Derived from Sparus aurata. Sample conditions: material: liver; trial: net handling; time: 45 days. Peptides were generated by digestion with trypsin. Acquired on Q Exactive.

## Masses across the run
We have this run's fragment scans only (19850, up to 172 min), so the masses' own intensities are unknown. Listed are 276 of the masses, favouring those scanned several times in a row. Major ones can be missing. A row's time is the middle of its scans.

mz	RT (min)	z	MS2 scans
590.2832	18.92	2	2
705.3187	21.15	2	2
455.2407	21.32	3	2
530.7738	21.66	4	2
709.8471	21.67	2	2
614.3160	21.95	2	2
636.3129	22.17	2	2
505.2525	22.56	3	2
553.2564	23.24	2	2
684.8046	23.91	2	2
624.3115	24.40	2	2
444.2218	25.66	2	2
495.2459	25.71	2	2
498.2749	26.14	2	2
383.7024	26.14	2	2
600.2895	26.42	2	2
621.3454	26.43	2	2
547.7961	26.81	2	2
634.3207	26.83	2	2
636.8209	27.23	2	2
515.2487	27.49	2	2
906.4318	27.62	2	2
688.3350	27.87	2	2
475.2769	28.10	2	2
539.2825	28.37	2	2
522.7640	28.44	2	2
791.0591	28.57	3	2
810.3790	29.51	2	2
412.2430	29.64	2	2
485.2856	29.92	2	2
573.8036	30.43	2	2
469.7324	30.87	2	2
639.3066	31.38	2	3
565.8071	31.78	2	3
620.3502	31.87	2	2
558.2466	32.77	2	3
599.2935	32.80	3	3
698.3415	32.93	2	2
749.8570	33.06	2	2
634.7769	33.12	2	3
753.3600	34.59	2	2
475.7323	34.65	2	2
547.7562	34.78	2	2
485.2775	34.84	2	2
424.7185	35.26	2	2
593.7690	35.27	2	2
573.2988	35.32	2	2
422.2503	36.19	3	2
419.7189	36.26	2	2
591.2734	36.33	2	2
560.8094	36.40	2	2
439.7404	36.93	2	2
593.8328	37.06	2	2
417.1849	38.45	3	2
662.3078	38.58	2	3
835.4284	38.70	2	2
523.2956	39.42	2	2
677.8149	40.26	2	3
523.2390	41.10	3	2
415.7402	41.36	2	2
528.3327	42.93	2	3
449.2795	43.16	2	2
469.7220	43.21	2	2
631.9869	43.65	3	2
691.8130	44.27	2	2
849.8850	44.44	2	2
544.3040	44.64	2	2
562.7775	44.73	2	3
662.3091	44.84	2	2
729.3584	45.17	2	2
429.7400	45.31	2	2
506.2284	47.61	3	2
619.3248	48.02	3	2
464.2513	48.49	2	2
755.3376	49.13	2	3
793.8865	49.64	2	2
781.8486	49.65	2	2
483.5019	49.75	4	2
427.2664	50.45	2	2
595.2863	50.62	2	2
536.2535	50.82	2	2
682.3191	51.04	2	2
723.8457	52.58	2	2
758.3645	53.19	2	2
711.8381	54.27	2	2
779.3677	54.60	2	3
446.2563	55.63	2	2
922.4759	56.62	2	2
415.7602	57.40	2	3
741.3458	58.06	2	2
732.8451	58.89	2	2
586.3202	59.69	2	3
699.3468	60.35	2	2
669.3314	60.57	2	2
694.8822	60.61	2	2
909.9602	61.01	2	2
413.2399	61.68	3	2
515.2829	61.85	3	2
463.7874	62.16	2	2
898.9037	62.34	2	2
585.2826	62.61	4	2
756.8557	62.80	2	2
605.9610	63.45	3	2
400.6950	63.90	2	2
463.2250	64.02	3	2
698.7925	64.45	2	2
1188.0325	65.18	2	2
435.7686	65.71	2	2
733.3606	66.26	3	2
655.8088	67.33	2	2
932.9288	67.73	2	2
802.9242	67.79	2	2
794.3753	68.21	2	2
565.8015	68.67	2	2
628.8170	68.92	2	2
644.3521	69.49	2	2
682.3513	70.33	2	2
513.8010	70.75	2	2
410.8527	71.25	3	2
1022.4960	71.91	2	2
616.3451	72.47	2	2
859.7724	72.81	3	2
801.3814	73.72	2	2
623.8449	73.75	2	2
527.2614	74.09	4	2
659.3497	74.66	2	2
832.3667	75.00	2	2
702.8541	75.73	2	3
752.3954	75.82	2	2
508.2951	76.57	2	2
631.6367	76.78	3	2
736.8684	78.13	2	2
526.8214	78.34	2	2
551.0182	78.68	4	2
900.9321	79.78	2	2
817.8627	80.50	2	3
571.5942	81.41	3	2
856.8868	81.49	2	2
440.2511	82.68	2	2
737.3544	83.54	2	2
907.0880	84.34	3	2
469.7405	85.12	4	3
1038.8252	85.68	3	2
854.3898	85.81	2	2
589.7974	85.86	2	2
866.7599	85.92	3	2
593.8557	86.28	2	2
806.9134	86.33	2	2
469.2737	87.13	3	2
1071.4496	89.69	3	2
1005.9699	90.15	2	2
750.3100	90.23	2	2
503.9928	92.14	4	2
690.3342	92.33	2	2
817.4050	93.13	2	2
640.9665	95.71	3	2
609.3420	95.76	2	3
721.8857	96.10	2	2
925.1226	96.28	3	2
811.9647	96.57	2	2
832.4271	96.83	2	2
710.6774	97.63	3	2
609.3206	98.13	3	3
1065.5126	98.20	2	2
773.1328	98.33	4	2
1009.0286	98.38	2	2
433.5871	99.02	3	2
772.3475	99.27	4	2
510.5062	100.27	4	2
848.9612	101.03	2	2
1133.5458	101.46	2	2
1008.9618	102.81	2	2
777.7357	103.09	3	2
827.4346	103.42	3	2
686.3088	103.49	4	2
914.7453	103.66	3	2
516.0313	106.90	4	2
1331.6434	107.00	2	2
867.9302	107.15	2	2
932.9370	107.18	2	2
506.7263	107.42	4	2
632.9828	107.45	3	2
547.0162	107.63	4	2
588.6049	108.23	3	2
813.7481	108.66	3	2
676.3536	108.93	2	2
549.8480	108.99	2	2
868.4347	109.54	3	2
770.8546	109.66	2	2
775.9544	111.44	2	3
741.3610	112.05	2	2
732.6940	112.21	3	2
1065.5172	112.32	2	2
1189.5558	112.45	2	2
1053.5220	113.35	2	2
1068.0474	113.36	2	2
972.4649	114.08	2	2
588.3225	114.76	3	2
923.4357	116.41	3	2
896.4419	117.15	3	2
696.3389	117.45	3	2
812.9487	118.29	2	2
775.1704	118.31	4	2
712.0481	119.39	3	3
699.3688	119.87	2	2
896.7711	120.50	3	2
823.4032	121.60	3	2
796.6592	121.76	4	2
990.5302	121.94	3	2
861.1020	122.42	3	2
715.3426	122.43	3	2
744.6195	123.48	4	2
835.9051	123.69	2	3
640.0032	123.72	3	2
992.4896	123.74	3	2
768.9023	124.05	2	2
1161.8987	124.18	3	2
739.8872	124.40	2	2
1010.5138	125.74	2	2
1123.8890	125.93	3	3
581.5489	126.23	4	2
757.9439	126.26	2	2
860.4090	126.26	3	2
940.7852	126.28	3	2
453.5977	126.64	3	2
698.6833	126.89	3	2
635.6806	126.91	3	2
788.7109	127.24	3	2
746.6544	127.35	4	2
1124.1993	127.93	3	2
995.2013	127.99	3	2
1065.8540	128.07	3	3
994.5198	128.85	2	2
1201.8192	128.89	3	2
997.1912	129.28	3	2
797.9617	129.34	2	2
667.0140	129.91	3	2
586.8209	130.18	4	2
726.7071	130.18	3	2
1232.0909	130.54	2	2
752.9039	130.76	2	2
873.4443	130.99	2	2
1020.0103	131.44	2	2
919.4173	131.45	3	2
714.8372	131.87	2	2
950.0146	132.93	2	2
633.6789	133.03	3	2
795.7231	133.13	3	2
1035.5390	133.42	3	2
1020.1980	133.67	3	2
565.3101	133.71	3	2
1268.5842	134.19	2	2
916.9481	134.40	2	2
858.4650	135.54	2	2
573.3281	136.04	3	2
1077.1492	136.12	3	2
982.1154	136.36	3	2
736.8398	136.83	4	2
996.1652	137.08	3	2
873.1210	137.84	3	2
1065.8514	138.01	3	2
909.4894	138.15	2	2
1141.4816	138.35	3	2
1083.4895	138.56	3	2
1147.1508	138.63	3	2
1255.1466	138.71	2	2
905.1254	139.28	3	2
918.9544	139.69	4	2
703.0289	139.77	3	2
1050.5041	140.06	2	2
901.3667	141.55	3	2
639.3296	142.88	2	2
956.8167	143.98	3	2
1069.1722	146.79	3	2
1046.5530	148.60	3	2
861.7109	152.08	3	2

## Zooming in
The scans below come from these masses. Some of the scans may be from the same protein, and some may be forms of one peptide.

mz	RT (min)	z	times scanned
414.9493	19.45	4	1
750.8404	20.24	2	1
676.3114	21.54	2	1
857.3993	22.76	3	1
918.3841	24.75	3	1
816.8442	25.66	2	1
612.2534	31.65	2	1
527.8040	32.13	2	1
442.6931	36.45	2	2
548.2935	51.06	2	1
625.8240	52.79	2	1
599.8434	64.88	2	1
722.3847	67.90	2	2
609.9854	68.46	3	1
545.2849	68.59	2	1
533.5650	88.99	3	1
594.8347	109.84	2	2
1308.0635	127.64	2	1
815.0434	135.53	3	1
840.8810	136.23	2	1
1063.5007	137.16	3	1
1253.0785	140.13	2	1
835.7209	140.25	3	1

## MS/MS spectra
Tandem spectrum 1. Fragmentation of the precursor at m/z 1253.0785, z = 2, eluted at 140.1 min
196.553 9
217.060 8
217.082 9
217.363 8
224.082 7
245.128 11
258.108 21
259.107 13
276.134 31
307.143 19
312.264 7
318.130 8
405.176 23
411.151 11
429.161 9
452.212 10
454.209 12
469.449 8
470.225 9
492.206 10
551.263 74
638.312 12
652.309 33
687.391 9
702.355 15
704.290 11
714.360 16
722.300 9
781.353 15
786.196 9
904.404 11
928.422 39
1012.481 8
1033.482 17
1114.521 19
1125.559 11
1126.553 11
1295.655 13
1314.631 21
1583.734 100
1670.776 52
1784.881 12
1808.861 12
Best candidate: FQESETLSPGDSLSVFETPFC[+57.0215]K
Probability correct: 99%
Source protein: omega-amidase (NIT2, A0A671VY50)
Fragment assignments: 217.082 is internal-ES, 245.128 is internal-PF, 258.108 is internal-QE, 259.107 is b(2)-NH3, 276.134 is b(2), 307.143 is y(2), 318.130 is internal-SET, 405.176 is b(3), 454.209 is y(3), 470.225 is internal-PGDSL, 492.206 is b(4), 551.263 is y(4), 652.309 is y(5), 704.290 is b(6)-H2O, 722.300 is b(6), 781.353 is y(6), 904.404 is b(8)-H2O, 928.422 is y(7), 1114.521 is y(9), 1314.631 is y(11), 1583.734 is y(14), 1670.776 is y(15)

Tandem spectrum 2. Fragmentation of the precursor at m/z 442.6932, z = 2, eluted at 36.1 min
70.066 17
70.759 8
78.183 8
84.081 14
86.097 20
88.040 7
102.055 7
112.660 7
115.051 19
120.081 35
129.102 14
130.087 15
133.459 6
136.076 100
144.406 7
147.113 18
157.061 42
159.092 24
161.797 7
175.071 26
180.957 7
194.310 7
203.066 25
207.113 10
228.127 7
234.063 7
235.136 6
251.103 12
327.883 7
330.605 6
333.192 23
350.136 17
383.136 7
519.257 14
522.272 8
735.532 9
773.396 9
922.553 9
Best candidate: SDYGEWK
Probability correct: 98%
Source protein: Calreticulin (calr3b, A0A671YW03)
Fragment assignments: 84.081 is immonium K-NH3, 88.040 is immonium D, 102.055 is immonium E, 129.102 is y(1)-H2O, 130.087 is y(1)-NH3, 136.076 is immonium Y, 147.113 is y(1), 159.092 is immonium W, 175.071 is a(2), 203.066 is b(2), 333.192 is y(2), 350.136 is internal-YGE, 519.257 is y(4)

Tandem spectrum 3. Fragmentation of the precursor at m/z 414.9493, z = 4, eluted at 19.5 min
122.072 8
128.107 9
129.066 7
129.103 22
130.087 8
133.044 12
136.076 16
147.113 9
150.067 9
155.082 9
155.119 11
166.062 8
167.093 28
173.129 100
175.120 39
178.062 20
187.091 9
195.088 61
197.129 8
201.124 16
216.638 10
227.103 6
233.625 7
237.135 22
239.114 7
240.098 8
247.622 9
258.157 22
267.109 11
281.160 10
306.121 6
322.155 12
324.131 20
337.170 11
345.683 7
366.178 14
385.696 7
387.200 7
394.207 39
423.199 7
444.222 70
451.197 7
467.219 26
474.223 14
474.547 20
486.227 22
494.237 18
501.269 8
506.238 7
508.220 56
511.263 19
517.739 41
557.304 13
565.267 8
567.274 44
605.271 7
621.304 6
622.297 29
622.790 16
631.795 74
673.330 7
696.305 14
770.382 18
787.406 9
Best candidate: TVGHEVSC[+57.0215]PEETRR
Probability correct: 99%
Source protein: Phosphomannomutase (PMM2, A0A671UVY5)
Fragment assignments: 133.044 is immonium C(cam), 167.093 is internal-GH-CO, 173.129 is a(2), 175.120 is y(1), 195.088 is internal-GH, 201.124 is b(2), 216.638 is y(3)²⁺, 227.103 is internal-PE, 239.114 is internal-HE-CO, 258.157 is internal-TR, 267.109 is internal-HE, 281.160 is y(4)²⁺, 306.121 is internal-GHE-H2O, 324.131 is internal-GHE, 337.170 is y(5)-NH3²⁺, 345.683 is y(5)²⁺, 385.696 is y(6)-NH3²⁺, 387.200 is internal-ETR, 394.207 is y(6)²⁺, 423.199 is internal-VGHE, 467.219 is y(11)³⁺, 474.223 is y(7)²⁺, 486.227 is y(12)³⁺, 506.238 is b(5)-H2O, 517.739 is y(8)²⁺, 567.274 is y(9)²⁺, 622.790 is y(10)-H2O²⁺, 631.795 is y(10)²⁺, 673.330 is y(5)-NH3, 770.382 is y(6)-NH3, 787.406 is y(6)
Further peaks fit a co-eluting peptide: VHEQQLGEM[+15.9949]R [z=3] - 237.135 is b(2), 322.155 is y(2), 366.178 is b(3), 451.197 is y(3), 494.237 is b(4), 508.220 is y(4), 621.304 is y(5), 622.297 is b(5)

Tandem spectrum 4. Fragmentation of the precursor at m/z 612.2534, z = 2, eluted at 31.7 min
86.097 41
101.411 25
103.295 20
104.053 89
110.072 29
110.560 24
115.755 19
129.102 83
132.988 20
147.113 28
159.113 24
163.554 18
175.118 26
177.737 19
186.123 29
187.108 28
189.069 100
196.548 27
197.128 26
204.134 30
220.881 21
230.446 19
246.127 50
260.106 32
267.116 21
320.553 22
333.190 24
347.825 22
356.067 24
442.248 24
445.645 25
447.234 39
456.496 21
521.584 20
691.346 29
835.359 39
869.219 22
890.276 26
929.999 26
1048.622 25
Best candidate: MGAEGDSENWK
Probability correct: 99%
Source protein: L-lactate dehydrogenase (LDHA, A0A671XTK9)
Fragment assignments: 104.053 is immonium M, 129.102 is y(1)-H2O, 147.113 is y(1), 189.069 is b(2), 260.106 is b(3), 333.190 is y(2), 447.234 is y(3), 835.359 is y(7)

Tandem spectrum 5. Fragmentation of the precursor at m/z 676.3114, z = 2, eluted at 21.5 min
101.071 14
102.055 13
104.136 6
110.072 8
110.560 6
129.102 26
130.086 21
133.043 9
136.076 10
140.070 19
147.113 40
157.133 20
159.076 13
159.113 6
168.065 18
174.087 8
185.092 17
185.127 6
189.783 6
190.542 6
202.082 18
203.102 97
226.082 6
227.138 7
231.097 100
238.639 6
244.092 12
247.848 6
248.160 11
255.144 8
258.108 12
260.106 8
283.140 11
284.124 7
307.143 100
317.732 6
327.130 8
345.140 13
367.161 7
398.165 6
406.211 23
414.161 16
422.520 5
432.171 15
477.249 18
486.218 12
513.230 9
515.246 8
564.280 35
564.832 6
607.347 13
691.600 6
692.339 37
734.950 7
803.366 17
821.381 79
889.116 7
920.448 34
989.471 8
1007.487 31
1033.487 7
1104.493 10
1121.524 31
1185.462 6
Best candidate: TENSVEQSAVC[+57.0215]K
Probability correct: 99%
Source protein: Monocarboxylate transporter 7 (SLC16A6, A0A671TVU9)
Fragment assignments: 101.071 is immonium Q, 102.055 is immonium E, 129.102 is y(1)-H2O, 130.086 is y(1)-NH3, 133.043 is immonium C(cam), 147.113 is y(1), 159.076 is internal-SA, 174.087 is internal-NS-CO, 202.082 is internal-NS, 203.102 is a(2), 226.082 is internal-EN-H2O, 231.097 is b(2), 244.092 is internal-EN, 258.108 is internal-EQ, 260.106 is internal-VC[+57.0215], 307.143 is y(2), 327.130 is b(3)-H2O, 345.140 is b(3), 406.211 is y(3), 414.161 is b(4)-H2O, 432.171 is b(4), 477.249 is y(4), 513.230 is b(5)-H2O, 564.280 is y(5), 692.339 is y(6), 803.366 is y(7)-H2O, 821.381 is y(7), 920.448 is y(8), 989.471 is y(9)-H2O, 1007.487 is y(9), 1104.493 is y(10)-NH3, 1121.524 is y(10)

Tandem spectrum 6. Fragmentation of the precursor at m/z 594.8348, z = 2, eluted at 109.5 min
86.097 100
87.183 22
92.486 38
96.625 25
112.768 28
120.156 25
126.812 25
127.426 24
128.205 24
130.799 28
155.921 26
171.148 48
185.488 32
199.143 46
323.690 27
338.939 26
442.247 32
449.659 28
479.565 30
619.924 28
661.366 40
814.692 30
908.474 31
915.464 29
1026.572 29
Best candidate: VVITDLFPER
Probability correct: 60%
Source protein: Sorbitol dehydrogenase (SORD, A0A671VAM2), if the peptide is right
Fragment assignments: 86.097 is immonium L/I, 171.148 is a(2), 199.143 is b(2), 661.366 is y(5)

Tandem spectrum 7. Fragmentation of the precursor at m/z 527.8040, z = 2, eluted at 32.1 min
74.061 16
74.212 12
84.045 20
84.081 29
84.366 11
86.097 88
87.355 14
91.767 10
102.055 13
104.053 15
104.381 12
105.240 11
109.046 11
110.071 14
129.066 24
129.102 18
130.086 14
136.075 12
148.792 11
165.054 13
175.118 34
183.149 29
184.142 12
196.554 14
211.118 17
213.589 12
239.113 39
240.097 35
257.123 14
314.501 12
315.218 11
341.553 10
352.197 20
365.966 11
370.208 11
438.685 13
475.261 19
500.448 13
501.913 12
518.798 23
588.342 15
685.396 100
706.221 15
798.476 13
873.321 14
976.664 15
Best candidate: QQIPITAQR
Probability correct: 99%
Source protein: omega-amidase (NIT2, A0A671VY50)
Fragment assignments: 74.061 is immonium T, 84.045 is immonium Q-NH3, 86.097 is immonium L/I, 175.118 is y(1), 239.113 is b(2)-H2O, 240.097 is b(2)-NH3, 257.123 is b(2), 352.197 is b(3)-H2O, 370.208 is b(3), 475.261 is y(4), 518.798 is parent-H2O²⁺, 588.342 is y(5), 685.396 is y(6), 798.476 is y(7)

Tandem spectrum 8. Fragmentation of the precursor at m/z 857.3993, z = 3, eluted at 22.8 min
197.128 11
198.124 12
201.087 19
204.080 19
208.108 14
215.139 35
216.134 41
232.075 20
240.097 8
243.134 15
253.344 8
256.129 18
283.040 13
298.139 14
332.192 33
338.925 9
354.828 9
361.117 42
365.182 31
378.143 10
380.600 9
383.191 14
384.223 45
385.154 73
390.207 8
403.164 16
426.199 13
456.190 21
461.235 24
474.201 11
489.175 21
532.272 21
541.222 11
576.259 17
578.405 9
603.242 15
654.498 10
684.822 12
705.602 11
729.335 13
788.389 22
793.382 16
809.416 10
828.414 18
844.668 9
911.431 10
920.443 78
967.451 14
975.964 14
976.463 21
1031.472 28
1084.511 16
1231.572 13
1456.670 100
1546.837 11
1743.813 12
Best candidate: unknown

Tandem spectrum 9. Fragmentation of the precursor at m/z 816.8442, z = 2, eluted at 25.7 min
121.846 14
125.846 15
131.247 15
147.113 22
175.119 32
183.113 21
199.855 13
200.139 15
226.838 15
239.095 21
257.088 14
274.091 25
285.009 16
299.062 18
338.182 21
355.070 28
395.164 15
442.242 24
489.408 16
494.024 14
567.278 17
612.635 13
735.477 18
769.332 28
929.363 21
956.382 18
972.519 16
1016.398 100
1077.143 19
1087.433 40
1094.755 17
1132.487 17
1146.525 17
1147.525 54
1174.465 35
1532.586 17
Best candidate: LSGSNSASC[+57.0215]SDDGTFK
Probability correct: 90%
Source protein: C4b-binding protein alpha chain-like (LOC115584381, A0A671WA08)
Fragment assignments: 147.113 is y(1), 183.113 is b(2)-H2O, 567.278 is y(5), 769.332 is y(7), 929.363 is y(8), 1016.398 is y(9), 1087.433 is y(10), 1174.465 is y(11)

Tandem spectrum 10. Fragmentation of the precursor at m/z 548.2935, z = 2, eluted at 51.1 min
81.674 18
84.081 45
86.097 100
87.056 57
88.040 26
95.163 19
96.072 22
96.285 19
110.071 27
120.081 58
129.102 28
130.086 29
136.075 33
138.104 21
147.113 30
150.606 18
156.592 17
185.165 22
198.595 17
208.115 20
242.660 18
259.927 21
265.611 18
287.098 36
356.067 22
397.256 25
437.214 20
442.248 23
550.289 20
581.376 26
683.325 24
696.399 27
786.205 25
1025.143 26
Best candidate: DGNIDLAHLK
Probability correct: 99%
Source protein: Glycine cleavage system P protein (GLDC, A0A671UM37)
Fragment assignments: 84.081 is immonium K-NH3, 86.097 is immonium L/I, 87.056 is immonium N, 88.040 is a(1), 110.071 is immonium H, 129.102 is y(1)-H2O, 130.086 is y(1)-NH3, 147.113 is y(1), 287.098 is b(3), 397.256 is y(3), 437.214 is internal-DLAH, 581.376 is y(5), 696.399 is y(6)

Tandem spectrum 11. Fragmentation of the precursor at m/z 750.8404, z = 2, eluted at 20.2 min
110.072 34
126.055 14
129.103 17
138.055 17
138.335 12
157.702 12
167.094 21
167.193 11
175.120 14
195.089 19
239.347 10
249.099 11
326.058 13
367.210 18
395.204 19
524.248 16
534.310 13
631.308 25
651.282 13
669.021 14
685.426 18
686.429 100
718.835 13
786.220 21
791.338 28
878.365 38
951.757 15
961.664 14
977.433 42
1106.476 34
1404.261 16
Best candidate: TVGHEVSC[+57.0215]PEETR
Probability correct: 99%
Source protein: Phosphomannomutase (PMM2, A0A671UVY5)
Fragment assignments: 110.072 is immonium H, 175.120 is y(1), 367.210 is a(4), 395.204 is b(4), 524.248 is b(5), 631.308 is y(5), 791.338 is y(6), 878.365 is y(7), 977.433 is y(8), 1106.476 is y(9)

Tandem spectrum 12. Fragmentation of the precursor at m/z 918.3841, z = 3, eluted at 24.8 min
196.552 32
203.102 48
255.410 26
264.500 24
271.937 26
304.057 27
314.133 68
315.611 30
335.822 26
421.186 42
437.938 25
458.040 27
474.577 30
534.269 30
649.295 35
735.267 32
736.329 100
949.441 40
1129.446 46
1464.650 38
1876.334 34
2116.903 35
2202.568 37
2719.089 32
Best candidate: TTETSDENC[+57.0215]NHASTQQNVSDLC[+57.0215]NK
Probability correct: 90%
Source protein: Eukaryotic translation initiation factor 2-alpha kinase 2 (A0A671VI25)
Fragment assignments: 203.102 is b(2), 314.133 is b(3)-H2O, 421.186 is y(3), 534.269 is y(4), 649.295 is y(5), 736.329 is y(6), 949.441 is y(8)

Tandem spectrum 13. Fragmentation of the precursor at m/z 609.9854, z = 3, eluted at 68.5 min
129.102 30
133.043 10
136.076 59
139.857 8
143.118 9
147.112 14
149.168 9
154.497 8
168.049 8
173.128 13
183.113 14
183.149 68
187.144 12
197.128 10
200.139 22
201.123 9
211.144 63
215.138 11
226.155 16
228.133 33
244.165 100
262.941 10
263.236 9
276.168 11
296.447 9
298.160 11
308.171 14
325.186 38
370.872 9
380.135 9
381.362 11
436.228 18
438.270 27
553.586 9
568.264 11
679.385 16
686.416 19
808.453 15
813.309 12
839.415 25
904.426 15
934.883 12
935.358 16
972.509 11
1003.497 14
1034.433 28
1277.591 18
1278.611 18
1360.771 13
Best candidate: LPINISSTYC[+57.0215]GAHAVPK
Probability correct: 99%
Source protein: Probable imidazolonepropionase (AMDHD1, A0A671WWB4)
Fragment assignments: 129.102 is y(1)-H2O, 133.043 is immonium C(cam), 136.076 is immonium Y, 147.112 is y(1), 173.128 is internal-IS-CO, 183.113 is internal-IS-H2O, 183.149 is a(2), 197.128 is internal-VP, 200.139 is internal-IN-CO, 201.123 is internal-IS, 211.144 is b(2), 226.155 is y(2)-H2O, 228.133 is internal-IN, 244.165 is y(2), 276.168 is y(5)²⁺, 308.171 is internal-HAV, 325.186 is internal-PIN, 438.270 is b(4), 679.385 is y(7), 808.453 is b(8)-H2O, 839.415 is y(8), 972.509 is b(9)-NH3, 1277.591 is y(12)

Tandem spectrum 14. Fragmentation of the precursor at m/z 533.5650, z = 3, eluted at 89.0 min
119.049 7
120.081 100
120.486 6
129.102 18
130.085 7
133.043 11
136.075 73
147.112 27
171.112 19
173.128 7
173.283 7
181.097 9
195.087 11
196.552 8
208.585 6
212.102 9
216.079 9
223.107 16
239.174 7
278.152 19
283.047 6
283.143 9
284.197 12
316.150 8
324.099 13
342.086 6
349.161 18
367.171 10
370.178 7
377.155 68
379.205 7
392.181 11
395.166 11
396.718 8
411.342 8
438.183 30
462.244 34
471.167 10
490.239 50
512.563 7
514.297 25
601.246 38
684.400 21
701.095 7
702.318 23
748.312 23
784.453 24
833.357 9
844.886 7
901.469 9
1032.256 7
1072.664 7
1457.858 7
Best candidate: EAGHIPDMFYC[+57.0215]MK
Probability correct: 99%
Source protein: alanine transaminase (B6A7X7)
Fragment assignments: 120.081 is immonium F, 129.102 is y(1)-H2O, 130.085 is y(1)-NH3, 133.043 is immonium C(cam), 136.075 is immonium Y, 147.112 is y(1), 195.087 is internal-GH, 278.152 is y(2), 324.099 is internal-YC[+57.0215], 367.171 is a(4), 377.155 is b(4)-H2O, 379.205 is internal-AGHI, 395.166 is b(4), 438.183 is y(3), 471.167 is internal-FYC[+57.0215], 490.239 is b(5)-H2O, 601.246 is y(4), 702.318 is b(7)-H2O, 748.312 is y(5), 833.357 is b(8)-H2O

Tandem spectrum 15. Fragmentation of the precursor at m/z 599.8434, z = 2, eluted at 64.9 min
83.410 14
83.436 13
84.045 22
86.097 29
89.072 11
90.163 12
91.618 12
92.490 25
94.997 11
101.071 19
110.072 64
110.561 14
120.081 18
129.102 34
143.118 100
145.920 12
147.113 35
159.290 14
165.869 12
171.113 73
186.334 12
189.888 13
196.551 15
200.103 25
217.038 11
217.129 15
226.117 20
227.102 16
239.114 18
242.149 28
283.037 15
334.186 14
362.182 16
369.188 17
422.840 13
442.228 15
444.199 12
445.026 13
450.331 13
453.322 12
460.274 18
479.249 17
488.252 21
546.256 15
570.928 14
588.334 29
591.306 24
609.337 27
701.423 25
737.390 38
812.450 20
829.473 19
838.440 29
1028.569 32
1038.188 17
Best candidate: AVAQQLQEALK
Probability correct: 99%
Source protein: Vinculin (VCL, A0A671YIS2)
Fragment assignments: 84.045 is immonium E-H2O, 86.097 is immonium L/I, 101.071 is immonium Q, 129.102 is y(1)-H2O, 143.118 is a(2), 147.113 is y(1), 171.113 is b(2), 242.149 is b(3), 442.228 is internal-LQEA, 460.274 is y(4), 588.334 is y(5), 701.423 is y(6), 812.450 is y(7)-NH3, 829.473 is y(7), 1028.569 is y(9)

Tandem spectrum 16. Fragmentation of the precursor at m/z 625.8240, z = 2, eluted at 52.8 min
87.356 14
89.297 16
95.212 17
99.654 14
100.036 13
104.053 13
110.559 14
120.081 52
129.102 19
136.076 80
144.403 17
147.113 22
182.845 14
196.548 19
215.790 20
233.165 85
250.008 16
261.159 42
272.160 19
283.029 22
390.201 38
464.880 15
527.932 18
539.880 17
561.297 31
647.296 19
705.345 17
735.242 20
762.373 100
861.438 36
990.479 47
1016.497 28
Best candidate: LFEVGGSPSTTR
Probability correct: 90%
Source protein: Serine/threonine-protein phosphatase (LOC115592682, A0A671XG56)
Fragment assignments: 120.081 is immonium F, 233.165 is a(2), 261.159 is b(2), 390.201 is b(3), 561.297 is y(5), 705.345 is y(7), 762.373 is y(8), 861.438 is y(9), 990.479 is y(10)

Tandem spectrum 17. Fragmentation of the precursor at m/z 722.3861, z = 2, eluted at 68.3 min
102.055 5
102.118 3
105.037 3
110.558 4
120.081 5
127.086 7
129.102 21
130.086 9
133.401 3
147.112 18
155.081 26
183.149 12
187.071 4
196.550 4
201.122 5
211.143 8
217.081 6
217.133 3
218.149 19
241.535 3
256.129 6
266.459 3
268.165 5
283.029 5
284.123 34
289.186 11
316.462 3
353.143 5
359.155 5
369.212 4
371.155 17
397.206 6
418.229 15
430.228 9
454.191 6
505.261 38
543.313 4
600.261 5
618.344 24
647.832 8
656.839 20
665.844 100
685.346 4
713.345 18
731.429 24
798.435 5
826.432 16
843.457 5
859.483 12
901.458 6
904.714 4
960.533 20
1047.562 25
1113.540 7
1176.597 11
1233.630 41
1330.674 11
Best candidate: IPGESTQLLSEAAK
Probability correct: 99%
Source protein: omega-amidase (NIT2, A0A671VY50)
Fragment assignments: 102.055 is immonium E, 127.086 is internal-PG-CO, 129.102 is y(1)-H2O, 130.086 is y(1)-NH3, 147.112 is y(1), 155.081 is internal-PG, 183.149 is a(2), 187.071 is internal-GE, 201.122 is y(2)-NH3, 211.143 is b(2), 217.081 is internal-ES, 218.149 is y(2), 268.165 is b(3), 284.123 is internal-PGE, 289.186 is y(3), 359.155 is internal-SEAA, 369.212 is a(4), 371.155 is internal-PGES, 397.206 is b(4), 418.229 is y(4), 430.228 is internal-STQL, 505.261 is y(5), 600.261 is internal-PGESTQ, 618.344 is y(6), 656.839 is y(13)-H2O²⁺, 665.844 is y(13)²⁺, 685.346 is a(7), 713.345 is b(7), 731.429 is y(7), 798.435 is a(8), 826.432 is b(8), 859.483 is y(8), 960.533 is y(9), 1047.562 is y(10), 1176.597 is y(11), 1233.630 is y(12), 1330.674 is y(13)

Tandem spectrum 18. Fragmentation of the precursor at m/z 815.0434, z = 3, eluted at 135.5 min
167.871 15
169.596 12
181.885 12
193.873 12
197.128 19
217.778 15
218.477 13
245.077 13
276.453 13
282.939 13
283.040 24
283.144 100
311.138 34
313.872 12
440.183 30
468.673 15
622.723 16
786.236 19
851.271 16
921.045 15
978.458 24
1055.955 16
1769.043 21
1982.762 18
Best candidate: YFEITDEAPYVHYLSMYSSK
Probability correct: 60%
Source protein: Coronin (coro1a, A0A671Y936), if the peptide is right
Fragment assignments: 283.144 is a(2), 311.138 is b(2), 440.183 is b(3), 978.458 is y(8)

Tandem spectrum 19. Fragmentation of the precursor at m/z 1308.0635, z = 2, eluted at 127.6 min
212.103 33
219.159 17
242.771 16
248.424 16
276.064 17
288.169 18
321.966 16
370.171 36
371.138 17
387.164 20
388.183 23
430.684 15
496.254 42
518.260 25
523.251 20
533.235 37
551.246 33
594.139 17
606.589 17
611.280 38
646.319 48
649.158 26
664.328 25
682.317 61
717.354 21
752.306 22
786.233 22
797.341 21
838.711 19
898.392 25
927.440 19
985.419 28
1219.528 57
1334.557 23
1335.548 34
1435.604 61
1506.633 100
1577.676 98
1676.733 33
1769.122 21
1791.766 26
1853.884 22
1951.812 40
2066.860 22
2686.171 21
Best candidate: no peptide assigned

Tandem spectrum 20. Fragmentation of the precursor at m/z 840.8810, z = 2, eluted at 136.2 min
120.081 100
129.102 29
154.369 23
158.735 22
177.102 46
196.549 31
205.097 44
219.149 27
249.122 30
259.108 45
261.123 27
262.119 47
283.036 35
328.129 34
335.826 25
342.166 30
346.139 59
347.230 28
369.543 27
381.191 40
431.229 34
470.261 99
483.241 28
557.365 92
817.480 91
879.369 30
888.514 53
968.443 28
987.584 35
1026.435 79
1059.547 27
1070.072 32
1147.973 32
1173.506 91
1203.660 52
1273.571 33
Best candidate: GFGFVFFEDNDSATK
Probability correct: 90%
Source protein: RRM domain-containing protein (A0A671Y6Y4)
Fragment assignments: 120.081 is immonium F, 129.102 is y(1)-H2O, 177.102 is a(2), 205.097 is b(2), 262.119 is b(3), 879.369 is y(8), 1026.435 is y(9), 1173.506 is y(10)

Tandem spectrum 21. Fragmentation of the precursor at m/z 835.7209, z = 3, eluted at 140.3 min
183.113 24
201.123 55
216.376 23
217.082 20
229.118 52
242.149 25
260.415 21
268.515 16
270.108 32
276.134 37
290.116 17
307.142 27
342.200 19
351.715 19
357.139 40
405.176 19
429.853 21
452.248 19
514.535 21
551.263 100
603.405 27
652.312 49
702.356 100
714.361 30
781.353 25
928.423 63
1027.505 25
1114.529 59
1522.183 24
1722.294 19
The same neutral mass as scan 1, at another charge and at about the same time. Recurring here: scan 1's b(2), b(3), y(2), y(4), y(5), y(6), y(7) and y(9).
Best candidate: FQESETLSPGDSLSVFETPFC[+57.0215]K
Probability correct: 90%
Source protein: omega-amidase (NIT2, A0A671VY50)
Fragment assignments: 183.113 is internal-LS-H2O, 201.123 is internal-LS, 217.082 is internal-ES, 270.108 is internal-PGD, 276.134 is b(2), 290.116 is y(2)-NH3, 307.142 is y(2), 357.139 is internal-SPGD, 405.176 is b(3), 551.263 is y(4), 652.312 is y(5), 781.353 is y(6), 928.423 is y(7), 1114.529 is y(9)

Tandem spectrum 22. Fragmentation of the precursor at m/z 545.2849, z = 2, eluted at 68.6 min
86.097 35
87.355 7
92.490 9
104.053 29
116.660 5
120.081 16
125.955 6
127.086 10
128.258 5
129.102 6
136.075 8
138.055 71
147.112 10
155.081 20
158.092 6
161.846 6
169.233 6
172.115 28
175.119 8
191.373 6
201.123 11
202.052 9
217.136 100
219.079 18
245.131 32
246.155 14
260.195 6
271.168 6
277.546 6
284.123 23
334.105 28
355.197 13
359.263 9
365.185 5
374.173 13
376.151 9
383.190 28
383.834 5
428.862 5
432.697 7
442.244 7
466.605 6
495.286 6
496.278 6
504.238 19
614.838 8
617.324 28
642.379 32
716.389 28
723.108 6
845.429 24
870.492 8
Best candidate: MLEVIEEAR
Probability correct: 99%
Source protein: Probable imidazolonepropionase (AMDHD1, A0A671WWB4)
Fragment assignments: 86.097 is immonium L/I, 104.053 is immonium M, 158.092 is y(1)-NH3, 175.119 is y(1), 217.136 is a(2), 245.131 is b(2), 246.155 is y(2), 374.173 is b(3), 504.238 is y(4), 617.324 is y(5), 716.389 is y(6), 845.429 is y(7)

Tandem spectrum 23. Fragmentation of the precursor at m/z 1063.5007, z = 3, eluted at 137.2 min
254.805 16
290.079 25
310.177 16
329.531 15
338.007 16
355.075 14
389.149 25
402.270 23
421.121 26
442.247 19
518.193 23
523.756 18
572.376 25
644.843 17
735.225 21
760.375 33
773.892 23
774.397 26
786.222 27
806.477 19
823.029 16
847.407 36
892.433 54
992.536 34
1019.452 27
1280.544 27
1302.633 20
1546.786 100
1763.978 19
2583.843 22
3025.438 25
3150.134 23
Best candidate: DLC[+57.0215]EVTGYDNISFQPNSGAQGEYAGLAAIK
Probability correct: 90%
Source protein: Glycine cleavage system P protein (GLDC, A0A671UM37)
Fragment assignments: 389.149 is b(3), 402.270 is y(4), 518.193 is b(4), 572.376 is y(6), 773.892 is y(16)²⁺, 774.397 is y(16)²⁺ M+1, 806.477 is y(8), 992.536 is y(10), 1280.544 is b(11), 1546.786 is y(16)

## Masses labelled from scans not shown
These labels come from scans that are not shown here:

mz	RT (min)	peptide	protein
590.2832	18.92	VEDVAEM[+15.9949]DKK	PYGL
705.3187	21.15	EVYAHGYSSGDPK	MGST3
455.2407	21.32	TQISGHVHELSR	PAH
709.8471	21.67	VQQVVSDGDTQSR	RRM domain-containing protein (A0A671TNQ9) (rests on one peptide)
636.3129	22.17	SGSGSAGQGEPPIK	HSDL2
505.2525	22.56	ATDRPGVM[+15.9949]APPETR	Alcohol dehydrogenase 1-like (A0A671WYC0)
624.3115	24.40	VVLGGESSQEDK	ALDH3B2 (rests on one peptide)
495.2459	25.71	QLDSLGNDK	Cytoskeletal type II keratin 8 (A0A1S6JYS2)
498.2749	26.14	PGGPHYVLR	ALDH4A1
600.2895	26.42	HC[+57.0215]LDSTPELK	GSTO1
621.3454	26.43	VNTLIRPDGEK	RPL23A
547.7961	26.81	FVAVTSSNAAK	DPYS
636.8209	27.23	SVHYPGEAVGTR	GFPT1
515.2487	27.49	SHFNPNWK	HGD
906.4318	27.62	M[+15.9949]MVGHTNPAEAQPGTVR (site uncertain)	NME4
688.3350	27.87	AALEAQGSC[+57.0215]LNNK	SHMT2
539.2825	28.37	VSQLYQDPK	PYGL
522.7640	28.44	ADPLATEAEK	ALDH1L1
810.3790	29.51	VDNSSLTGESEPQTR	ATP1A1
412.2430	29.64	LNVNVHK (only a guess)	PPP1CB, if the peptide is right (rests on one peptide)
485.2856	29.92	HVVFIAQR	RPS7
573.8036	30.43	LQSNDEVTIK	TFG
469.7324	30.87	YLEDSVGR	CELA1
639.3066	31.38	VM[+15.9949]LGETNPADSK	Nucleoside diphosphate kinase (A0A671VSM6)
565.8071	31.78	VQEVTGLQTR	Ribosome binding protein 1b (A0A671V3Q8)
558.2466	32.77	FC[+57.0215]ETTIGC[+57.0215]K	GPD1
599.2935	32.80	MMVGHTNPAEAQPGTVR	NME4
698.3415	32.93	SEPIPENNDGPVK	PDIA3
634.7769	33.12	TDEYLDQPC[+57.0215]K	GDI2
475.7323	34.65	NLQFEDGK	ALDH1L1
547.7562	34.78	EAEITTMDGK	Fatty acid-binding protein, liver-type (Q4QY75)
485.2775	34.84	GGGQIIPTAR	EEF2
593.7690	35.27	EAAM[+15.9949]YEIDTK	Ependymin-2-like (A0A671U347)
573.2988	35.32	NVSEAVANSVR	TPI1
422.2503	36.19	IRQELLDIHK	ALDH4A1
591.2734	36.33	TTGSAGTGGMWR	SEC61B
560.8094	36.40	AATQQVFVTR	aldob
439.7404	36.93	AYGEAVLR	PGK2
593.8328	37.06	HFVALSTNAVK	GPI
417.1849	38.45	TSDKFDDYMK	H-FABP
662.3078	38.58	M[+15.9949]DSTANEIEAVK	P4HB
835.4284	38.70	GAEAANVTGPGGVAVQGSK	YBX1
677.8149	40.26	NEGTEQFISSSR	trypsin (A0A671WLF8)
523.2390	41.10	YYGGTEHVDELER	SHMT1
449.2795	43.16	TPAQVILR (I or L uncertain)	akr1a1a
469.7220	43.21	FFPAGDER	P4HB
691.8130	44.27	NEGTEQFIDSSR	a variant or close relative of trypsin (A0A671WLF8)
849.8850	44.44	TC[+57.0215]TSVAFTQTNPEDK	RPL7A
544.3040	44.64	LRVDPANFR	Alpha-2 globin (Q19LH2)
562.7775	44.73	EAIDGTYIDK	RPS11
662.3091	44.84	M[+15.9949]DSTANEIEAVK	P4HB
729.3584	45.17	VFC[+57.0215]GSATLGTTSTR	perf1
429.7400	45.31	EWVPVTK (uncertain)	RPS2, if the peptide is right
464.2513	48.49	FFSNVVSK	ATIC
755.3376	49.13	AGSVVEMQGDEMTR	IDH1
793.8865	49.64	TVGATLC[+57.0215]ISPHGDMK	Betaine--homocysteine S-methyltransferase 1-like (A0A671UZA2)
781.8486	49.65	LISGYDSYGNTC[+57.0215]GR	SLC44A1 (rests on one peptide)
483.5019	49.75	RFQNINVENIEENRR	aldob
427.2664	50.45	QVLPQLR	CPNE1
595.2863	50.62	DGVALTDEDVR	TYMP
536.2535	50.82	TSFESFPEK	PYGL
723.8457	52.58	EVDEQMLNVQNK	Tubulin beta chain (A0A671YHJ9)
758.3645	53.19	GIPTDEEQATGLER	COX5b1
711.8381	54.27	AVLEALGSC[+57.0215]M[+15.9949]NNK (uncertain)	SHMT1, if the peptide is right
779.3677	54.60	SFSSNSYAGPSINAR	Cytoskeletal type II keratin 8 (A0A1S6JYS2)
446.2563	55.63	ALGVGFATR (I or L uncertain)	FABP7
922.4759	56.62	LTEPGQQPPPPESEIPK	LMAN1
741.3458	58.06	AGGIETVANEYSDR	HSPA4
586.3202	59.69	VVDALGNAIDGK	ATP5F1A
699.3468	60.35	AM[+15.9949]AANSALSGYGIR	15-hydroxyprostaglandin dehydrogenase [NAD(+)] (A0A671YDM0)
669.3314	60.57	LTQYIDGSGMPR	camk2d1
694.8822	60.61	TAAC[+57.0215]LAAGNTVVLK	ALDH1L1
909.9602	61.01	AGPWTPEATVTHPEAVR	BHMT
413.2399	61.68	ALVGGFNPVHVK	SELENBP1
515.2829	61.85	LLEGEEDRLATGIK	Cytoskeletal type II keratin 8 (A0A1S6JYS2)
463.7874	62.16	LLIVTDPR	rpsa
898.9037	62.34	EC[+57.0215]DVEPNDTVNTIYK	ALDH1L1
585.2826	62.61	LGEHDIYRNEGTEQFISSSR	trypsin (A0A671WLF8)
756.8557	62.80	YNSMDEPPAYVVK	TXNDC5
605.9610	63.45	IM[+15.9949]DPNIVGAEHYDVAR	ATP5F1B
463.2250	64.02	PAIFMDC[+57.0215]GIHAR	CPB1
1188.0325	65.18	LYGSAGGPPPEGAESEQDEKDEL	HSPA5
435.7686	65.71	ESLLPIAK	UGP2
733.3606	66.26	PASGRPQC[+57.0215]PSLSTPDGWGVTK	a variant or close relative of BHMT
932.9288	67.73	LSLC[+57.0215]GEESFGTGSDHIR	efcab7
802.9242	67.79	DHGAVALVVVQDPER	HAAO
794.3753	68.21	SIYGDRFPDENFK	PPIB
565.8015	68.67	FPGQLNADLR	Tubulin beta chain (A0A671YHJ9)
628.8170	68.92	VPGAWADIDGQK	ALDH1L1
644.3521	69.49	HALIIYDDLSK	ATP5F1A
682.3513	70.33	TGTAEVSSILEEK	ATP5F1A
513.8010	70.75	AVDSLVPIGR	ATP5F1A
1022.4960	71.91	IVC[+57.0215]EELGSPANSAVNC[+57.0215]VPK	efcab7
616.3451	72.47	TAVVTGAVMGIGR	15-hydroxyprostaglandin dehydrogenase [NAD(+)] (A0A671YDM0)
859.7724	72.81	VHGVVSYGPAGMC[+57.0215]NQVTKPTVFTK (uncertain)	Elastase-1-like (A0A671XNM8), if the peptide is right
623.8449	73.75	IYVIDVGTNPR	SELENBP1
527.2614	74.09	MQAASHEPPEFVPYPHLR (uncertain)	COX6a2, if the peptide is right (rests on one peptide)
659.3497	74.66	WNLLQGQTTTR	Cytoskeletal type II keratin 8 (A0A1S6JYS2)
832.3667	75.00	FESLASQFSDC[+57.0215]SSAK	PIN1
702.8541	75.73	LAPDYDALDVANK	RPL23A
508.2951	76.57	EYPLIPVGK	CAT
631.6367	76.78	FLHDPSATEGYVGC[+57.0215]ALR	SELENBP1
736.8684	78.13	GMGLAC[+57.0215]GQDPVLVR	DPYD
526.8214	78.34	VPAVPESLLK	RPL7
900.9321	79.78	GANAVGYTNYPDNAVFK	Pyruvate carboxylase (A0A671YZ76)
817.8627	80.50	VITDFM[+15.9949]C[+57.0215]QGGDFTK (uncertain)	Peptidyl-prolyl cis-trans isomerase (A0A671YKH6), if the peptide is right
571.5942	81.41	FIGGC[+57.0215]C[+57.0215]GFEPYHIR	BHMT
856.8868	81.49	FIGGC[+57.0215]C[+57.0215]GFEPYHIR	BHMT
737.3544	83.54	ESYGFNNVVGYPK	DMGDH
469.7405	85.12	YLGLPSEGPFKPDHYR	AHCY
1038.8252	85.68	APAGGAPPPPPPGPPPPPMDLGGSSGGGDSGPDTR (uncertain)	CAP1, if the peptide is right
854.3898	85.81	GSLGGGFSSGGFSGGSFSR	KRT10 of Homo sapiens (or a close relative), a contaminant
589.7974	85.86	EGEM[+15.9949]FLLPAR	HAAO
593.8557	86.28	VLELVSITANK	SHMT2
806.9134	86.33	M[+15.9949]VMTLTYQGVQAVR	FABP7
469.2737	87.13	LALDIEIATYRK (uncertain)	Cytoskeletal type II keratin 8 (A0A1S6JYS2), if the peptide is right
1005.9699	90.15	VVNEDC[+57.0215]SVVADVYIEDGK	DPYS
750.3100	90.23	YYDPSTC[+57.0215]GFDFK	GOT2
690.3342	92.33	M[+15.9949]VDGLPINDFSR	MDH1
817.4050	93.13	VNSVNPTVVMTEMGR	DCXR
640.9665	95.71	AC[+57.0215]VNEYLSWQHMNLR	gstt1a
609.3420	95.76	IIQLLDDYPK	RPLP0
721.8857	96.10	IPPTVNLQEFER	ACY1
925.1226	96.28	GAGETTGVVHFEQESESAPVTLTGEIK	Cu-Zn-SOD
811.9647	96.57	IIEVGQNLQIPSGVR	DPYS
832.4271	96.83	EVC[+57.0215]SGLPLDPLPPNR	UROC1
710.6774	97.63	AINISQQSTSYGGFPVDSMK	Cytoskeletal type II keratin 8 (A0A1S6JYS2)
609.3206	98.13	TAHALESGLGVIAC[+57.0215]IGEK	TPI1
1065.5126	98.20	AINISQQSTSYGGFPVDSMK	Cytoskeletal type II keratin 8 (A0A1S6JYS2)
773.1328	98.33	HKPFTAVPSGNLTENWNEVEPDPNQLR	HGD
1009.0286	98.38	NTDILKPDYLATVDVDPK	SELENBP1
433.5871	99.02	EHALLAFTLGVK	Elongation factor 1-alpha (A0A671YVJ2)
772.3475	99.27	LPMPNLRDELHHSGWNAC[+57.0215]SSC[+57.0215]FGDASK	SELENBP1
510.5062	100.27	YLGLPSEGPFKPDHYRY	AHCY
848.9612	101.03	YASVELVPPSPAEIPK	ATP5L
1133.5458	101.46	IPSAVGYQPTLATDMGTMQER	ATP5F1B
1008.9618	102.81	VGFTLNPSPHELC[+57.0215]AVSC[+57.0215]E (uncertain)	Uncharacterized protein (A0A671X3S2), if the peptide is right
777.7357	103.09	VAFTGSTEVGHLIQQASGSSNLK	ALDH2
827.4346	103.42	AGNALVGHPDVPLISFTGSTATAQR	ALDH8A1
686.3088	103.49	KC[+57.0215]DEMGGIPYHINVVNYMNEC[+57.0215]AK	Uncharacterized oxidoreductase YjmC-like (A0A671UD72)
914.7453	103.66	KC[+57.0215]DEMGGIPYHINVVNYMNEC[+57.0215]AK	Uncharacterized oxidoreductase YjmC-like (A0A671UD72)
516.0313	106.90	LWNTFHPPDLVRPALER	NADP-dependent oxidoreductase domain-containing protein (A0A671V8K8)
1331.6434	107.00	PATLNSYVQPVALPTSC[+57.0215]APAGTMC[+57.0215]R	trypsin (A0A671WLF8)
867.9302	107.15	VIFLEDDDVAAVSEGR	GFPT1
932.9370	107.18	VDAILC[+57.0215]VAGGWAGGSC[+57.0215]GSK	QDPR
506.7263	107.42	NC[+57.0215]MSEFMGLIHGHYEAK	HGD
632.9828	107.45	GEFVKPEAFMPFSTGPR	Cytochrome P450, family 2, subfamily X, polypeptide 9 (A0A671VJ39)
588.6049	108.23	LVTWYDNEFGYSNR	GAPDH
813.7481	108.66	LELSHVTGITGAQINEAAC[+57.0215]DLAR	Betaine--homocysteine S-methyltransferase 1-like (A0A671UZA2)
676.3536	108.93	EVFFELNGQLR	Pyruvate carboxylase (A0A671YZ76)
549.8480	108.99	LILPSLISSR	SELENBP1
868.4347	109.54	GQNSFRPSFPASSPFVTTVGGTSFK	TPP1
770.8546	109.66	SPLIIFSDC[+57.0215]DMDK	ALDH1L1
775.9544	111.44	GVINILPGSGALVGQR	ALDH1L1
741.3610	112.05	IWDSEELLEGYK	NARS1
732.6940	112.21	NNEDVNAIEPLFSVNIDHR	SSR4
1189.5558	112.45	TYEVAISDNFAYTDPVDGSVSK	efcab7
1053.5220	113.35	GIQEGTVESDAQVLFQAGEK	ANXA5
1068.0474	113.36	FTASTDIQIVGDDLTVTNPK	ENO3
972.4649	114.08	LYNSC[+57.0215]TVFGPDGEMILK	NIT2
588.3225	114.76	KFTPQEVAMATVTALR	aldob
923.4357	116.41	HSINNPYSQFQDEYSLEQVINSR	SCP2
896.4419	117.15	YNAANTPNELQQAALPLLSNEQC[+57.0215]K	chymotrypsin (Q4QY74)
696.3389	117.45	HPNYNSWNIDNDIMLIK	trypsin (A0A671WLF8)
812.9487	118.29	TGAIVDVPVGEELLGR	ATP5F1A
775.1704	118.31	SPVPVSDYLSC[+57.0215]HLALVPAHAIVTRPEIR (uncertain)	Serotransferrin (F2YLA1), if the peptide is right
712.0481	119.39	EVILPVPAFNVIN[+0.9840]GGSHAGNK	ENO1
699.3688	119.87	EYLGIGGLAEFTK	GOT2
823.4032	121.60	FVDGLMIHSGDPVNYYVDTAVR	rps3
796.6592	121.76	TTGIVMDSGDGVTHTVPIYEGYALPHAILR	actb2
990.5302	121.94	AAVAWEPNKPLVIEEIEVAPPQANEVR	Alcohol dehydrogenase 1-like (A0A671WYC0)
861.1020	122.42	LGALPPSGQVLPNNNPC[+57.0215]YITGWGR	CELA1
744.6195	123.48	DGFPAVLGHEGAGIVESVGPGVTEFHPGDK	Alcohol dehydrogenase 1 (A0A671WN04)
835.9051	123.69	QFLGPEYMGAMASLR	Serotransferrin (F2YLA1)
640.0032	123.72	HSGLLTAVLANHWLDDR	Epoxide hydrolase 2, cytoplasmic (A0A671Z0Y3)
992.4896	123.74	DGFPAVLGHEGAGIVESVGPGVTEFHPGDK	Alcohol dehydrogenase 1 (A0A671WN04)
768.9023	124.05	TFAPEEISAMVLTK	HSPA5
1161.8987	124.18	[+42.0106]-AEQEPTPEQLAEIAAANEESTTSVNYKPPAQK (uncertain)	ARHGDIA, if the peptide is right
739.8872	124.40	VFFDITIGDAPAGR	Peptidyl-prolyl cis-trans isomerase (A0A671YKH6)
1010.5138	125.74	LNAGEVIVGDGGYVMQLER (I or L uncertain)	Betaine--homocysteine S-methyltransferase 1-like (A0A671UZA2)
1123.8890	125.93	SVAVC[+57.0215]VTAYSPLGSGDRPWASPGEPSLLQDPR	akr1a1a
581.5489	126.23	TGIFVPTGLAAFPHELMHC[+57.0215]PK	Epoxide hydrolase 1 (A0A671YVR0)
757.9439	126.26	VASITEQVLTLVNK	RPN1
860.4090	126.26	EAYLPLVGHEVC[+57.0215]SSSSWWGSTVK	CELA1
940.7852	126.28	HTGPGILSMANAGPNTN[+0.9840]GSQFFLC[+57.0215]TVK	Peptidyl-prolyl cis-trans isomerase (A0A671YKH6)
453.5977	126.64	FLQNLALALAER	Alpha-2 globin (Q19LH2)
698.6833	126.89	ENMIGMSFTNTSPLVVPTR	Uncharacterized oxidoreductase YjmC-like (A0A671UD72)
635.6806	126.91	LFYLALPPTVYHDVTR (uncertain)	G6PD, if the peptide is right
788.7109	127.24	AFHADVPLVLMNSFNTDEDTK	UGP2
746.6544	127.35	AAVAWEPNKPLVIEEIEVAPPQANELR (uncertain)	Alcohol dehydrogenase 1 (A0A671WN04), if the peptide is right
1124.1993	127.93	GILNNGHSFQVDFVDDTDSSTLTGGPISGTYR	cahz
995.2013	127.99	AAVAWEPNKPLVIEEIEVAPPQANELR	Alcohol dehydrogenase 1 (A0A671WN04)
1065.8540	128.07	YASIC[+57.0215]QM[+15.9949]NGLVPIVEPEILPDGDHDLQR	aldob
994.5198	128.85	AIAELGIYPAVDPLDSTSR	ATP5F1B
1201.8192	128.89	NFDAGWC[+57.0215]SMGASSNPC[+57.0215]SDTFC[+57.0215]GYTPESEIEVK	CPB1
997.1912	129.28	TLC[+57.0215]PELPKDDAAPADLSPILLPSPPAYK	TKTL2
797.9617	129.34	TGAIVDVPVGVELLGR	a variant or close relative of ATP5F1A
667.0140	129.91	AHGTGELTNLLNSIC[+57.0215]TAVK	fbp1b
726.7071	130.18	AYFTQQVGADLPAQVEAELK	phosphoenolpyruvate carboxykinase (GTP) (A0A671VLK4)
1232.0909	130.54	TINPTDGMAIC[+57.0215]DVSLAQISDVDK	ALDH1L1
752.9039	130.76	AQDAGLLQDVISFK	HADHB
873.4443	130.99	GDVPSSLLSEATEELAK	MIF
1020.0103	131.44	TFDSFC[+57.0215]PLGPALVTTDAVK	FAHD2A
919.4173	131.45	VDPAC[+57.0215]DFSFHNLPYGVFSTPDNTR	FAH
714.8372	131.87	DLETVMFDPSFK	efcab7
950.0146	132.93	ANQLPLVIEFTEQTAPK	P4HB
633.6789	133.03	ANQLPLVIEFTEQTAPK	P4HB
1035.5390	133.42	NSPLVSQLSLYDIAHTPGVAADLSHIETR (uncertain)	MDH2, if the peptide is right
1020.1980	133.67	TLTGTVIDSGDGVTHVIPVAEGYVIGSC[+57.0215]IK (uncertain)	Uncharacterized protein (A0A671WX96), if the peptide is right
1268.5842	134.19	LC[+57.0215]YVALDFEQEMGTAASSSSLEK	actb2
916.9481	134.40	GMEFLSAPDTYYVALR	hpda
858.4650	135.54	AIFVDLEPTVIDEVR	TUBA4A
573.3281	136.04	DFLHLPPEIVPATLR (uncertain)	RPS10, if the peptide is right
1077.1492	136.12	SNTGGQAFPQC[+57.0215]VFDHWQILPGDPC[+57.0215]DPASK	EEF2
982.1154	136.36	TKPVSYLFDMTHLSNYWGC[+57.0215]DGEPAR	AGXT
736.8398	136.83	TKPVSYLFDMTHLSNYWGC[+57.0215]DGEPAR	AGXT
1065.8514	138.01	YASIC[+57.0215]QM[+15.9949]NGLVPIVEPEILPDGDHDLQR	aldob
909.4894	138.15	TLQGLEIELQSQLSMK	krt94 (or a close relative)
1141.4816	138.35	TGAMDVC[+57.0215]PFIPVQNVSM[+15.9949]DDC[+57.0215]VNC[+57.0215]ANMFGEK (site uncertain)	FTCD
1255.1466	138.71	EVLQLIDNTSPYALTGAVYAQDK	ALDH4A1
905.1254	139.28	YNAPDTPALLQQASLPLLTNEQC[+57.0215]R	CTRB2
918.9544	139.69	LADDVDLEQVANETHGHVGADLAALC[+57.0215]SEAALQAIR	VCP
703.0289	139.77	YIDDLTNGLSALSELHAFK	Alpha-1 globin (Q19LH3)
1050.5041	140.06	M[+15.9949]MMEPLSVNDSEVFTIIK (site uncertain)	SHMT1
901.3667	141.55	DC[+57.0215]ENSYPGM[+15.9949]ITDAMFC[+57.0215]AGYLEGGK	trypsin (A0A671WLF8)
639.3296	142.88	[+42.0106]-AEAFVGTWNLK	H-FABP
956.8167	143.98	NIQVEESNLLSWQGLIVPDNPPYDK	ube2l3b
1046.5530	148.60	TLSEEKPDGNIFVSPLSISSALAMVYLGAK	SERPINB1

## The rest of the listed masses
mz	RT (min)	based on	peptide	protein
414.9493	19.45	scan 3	TVGHEVSC[+57.0215]PEETRR	PMM2
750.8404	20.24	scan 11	TVGHEVSC[+57.0215]PEETR	PMM2
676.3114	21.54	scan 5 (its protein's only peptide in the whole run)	TENSVEQSAVC[+57.0215]K	SLC16A6 (rests on one peptide)
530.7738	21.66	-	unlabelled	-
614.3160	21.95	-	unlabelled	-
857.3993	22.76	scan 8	unlabelled	-
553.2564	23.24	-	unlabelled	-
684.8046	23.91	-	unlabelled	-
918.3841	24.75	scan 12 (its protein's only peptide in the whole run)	TTETSDENC[+57.0215]NHASTQQNVSDLC[+57.0215]NK	Eukaryotic translation initiation factor 2-alpha kinase 2 (A0A671VI25) (rests on one peptide)
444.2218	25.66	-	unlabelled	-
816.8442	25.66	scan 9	LSGSNSASC[+57.0215]SDDGTFK	C4b-binding protein alpha chain-like (A0A671WA08)
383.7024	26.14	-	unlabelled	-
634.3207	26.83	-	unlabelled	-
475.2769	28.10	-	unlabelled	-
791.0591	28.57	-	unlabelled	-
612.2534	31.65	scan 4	MGAEGDSENWK	LDHA
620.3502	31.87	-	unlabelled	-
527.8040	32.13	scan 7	QQIPITAQR	NIT2
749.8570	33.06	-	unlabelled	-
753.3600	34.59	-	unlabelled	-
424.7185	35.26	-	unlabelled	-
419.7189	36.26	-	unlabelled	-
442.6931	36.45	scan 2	SDYGEWK	calr3b
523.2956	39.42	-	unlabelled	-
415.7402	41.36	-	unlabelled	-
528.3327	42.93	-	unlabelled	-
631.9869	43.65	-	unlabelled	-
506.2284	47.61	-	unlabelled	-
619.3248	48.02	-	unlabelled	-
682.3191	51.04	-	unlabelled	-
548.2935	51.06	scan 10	DGNIDLAHLK	GLDC
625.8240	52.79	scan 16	LFEVGGSPSTTR	Serine/threonine-protein phosphatase (A0A671XG56)
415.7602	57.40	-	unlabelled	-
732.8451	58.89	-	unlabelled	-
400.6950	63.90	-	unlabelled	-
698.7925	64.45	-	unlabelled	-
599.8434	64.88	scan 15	AVAQQLQEALK	VCL
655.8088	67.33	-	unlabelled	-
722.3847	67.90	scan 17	IPGESTQLLSEAAK	NIT2
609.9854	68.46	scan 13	LPINISSTYC[+57.0215]GAHAVPK	AMDHD1
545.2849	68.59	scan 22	MLEVIEEAR	AMDHD1
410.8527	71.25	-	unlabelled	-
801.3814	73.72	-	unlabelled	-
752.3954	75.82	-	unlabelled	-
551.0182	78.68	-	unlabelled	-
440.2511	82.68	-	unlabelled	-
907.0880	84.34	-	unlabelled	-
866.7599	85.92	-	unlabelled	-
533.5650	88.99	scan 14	EAGHIPDMFYC[+57.0215]MK	alanine transaminase (B6A7X7)
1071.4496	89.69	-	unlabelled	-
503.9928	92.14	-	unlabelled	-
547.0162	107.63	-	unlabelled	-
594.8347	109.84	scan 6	VVITDLFPER (uncertain)	SORD, if the peptide is right
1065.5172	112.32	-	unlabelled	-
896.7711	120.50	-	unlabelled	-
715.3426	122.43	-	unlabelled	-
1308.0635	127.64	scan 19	unlabelled	-
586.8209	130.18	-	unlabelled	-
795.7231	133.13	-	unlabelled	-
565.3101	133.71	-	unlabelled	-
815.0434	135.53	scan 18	YFEITDEAPYVHYLSMYSSK (uncertain)	coro1a, if the peptide is right
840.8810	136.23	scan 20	GFGFVFFEDNDSATK	RRM domain-containing protein (A0A671Y6Y4)
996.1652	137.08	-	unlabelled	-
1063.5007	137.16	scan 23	DLC[+57.0215]EVTGYDNISFQPNSGAQGEYAGLAAIK	GLDC
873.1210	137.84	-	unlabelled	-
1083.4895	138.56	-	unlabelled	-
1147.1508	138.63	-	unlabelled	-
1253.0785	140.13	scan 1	FQESETLSPGDSLSVFETPFC[+57.0215]K	NIT2
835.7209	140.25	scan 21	FQESETLSPGDSLSVFETPFC[+57.0215]K	NIT2
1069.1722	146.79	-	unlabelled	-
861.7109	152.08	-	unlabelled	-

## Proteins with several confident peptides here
- Scans 1, 7, 17 and 21: 3 peptides of omega-amidase (NIT2, A0A671VY50). These scans cover residues 68-81, 133-154 and 263-271 of its 286 residues.
- Scans 3 and 11: 2 peptides of Phosphomannomutase (PMM2, A0A671UVY5). These scans cover residues 229-242 of its 250 residues.
- Scans 10 and 23: 2 peptides of Glycine cleavage system P protein (GLDC, A0A671UM37). These scans cover residues 600-629 and 672-681 of its 1018 residues.
- Scans 13 and 22: 2 peptides of Probable imidazolonepropionase (AMDHD1, A0A671WWB4). These scans cover residues 169-177 and 180-196 of its 432 residues.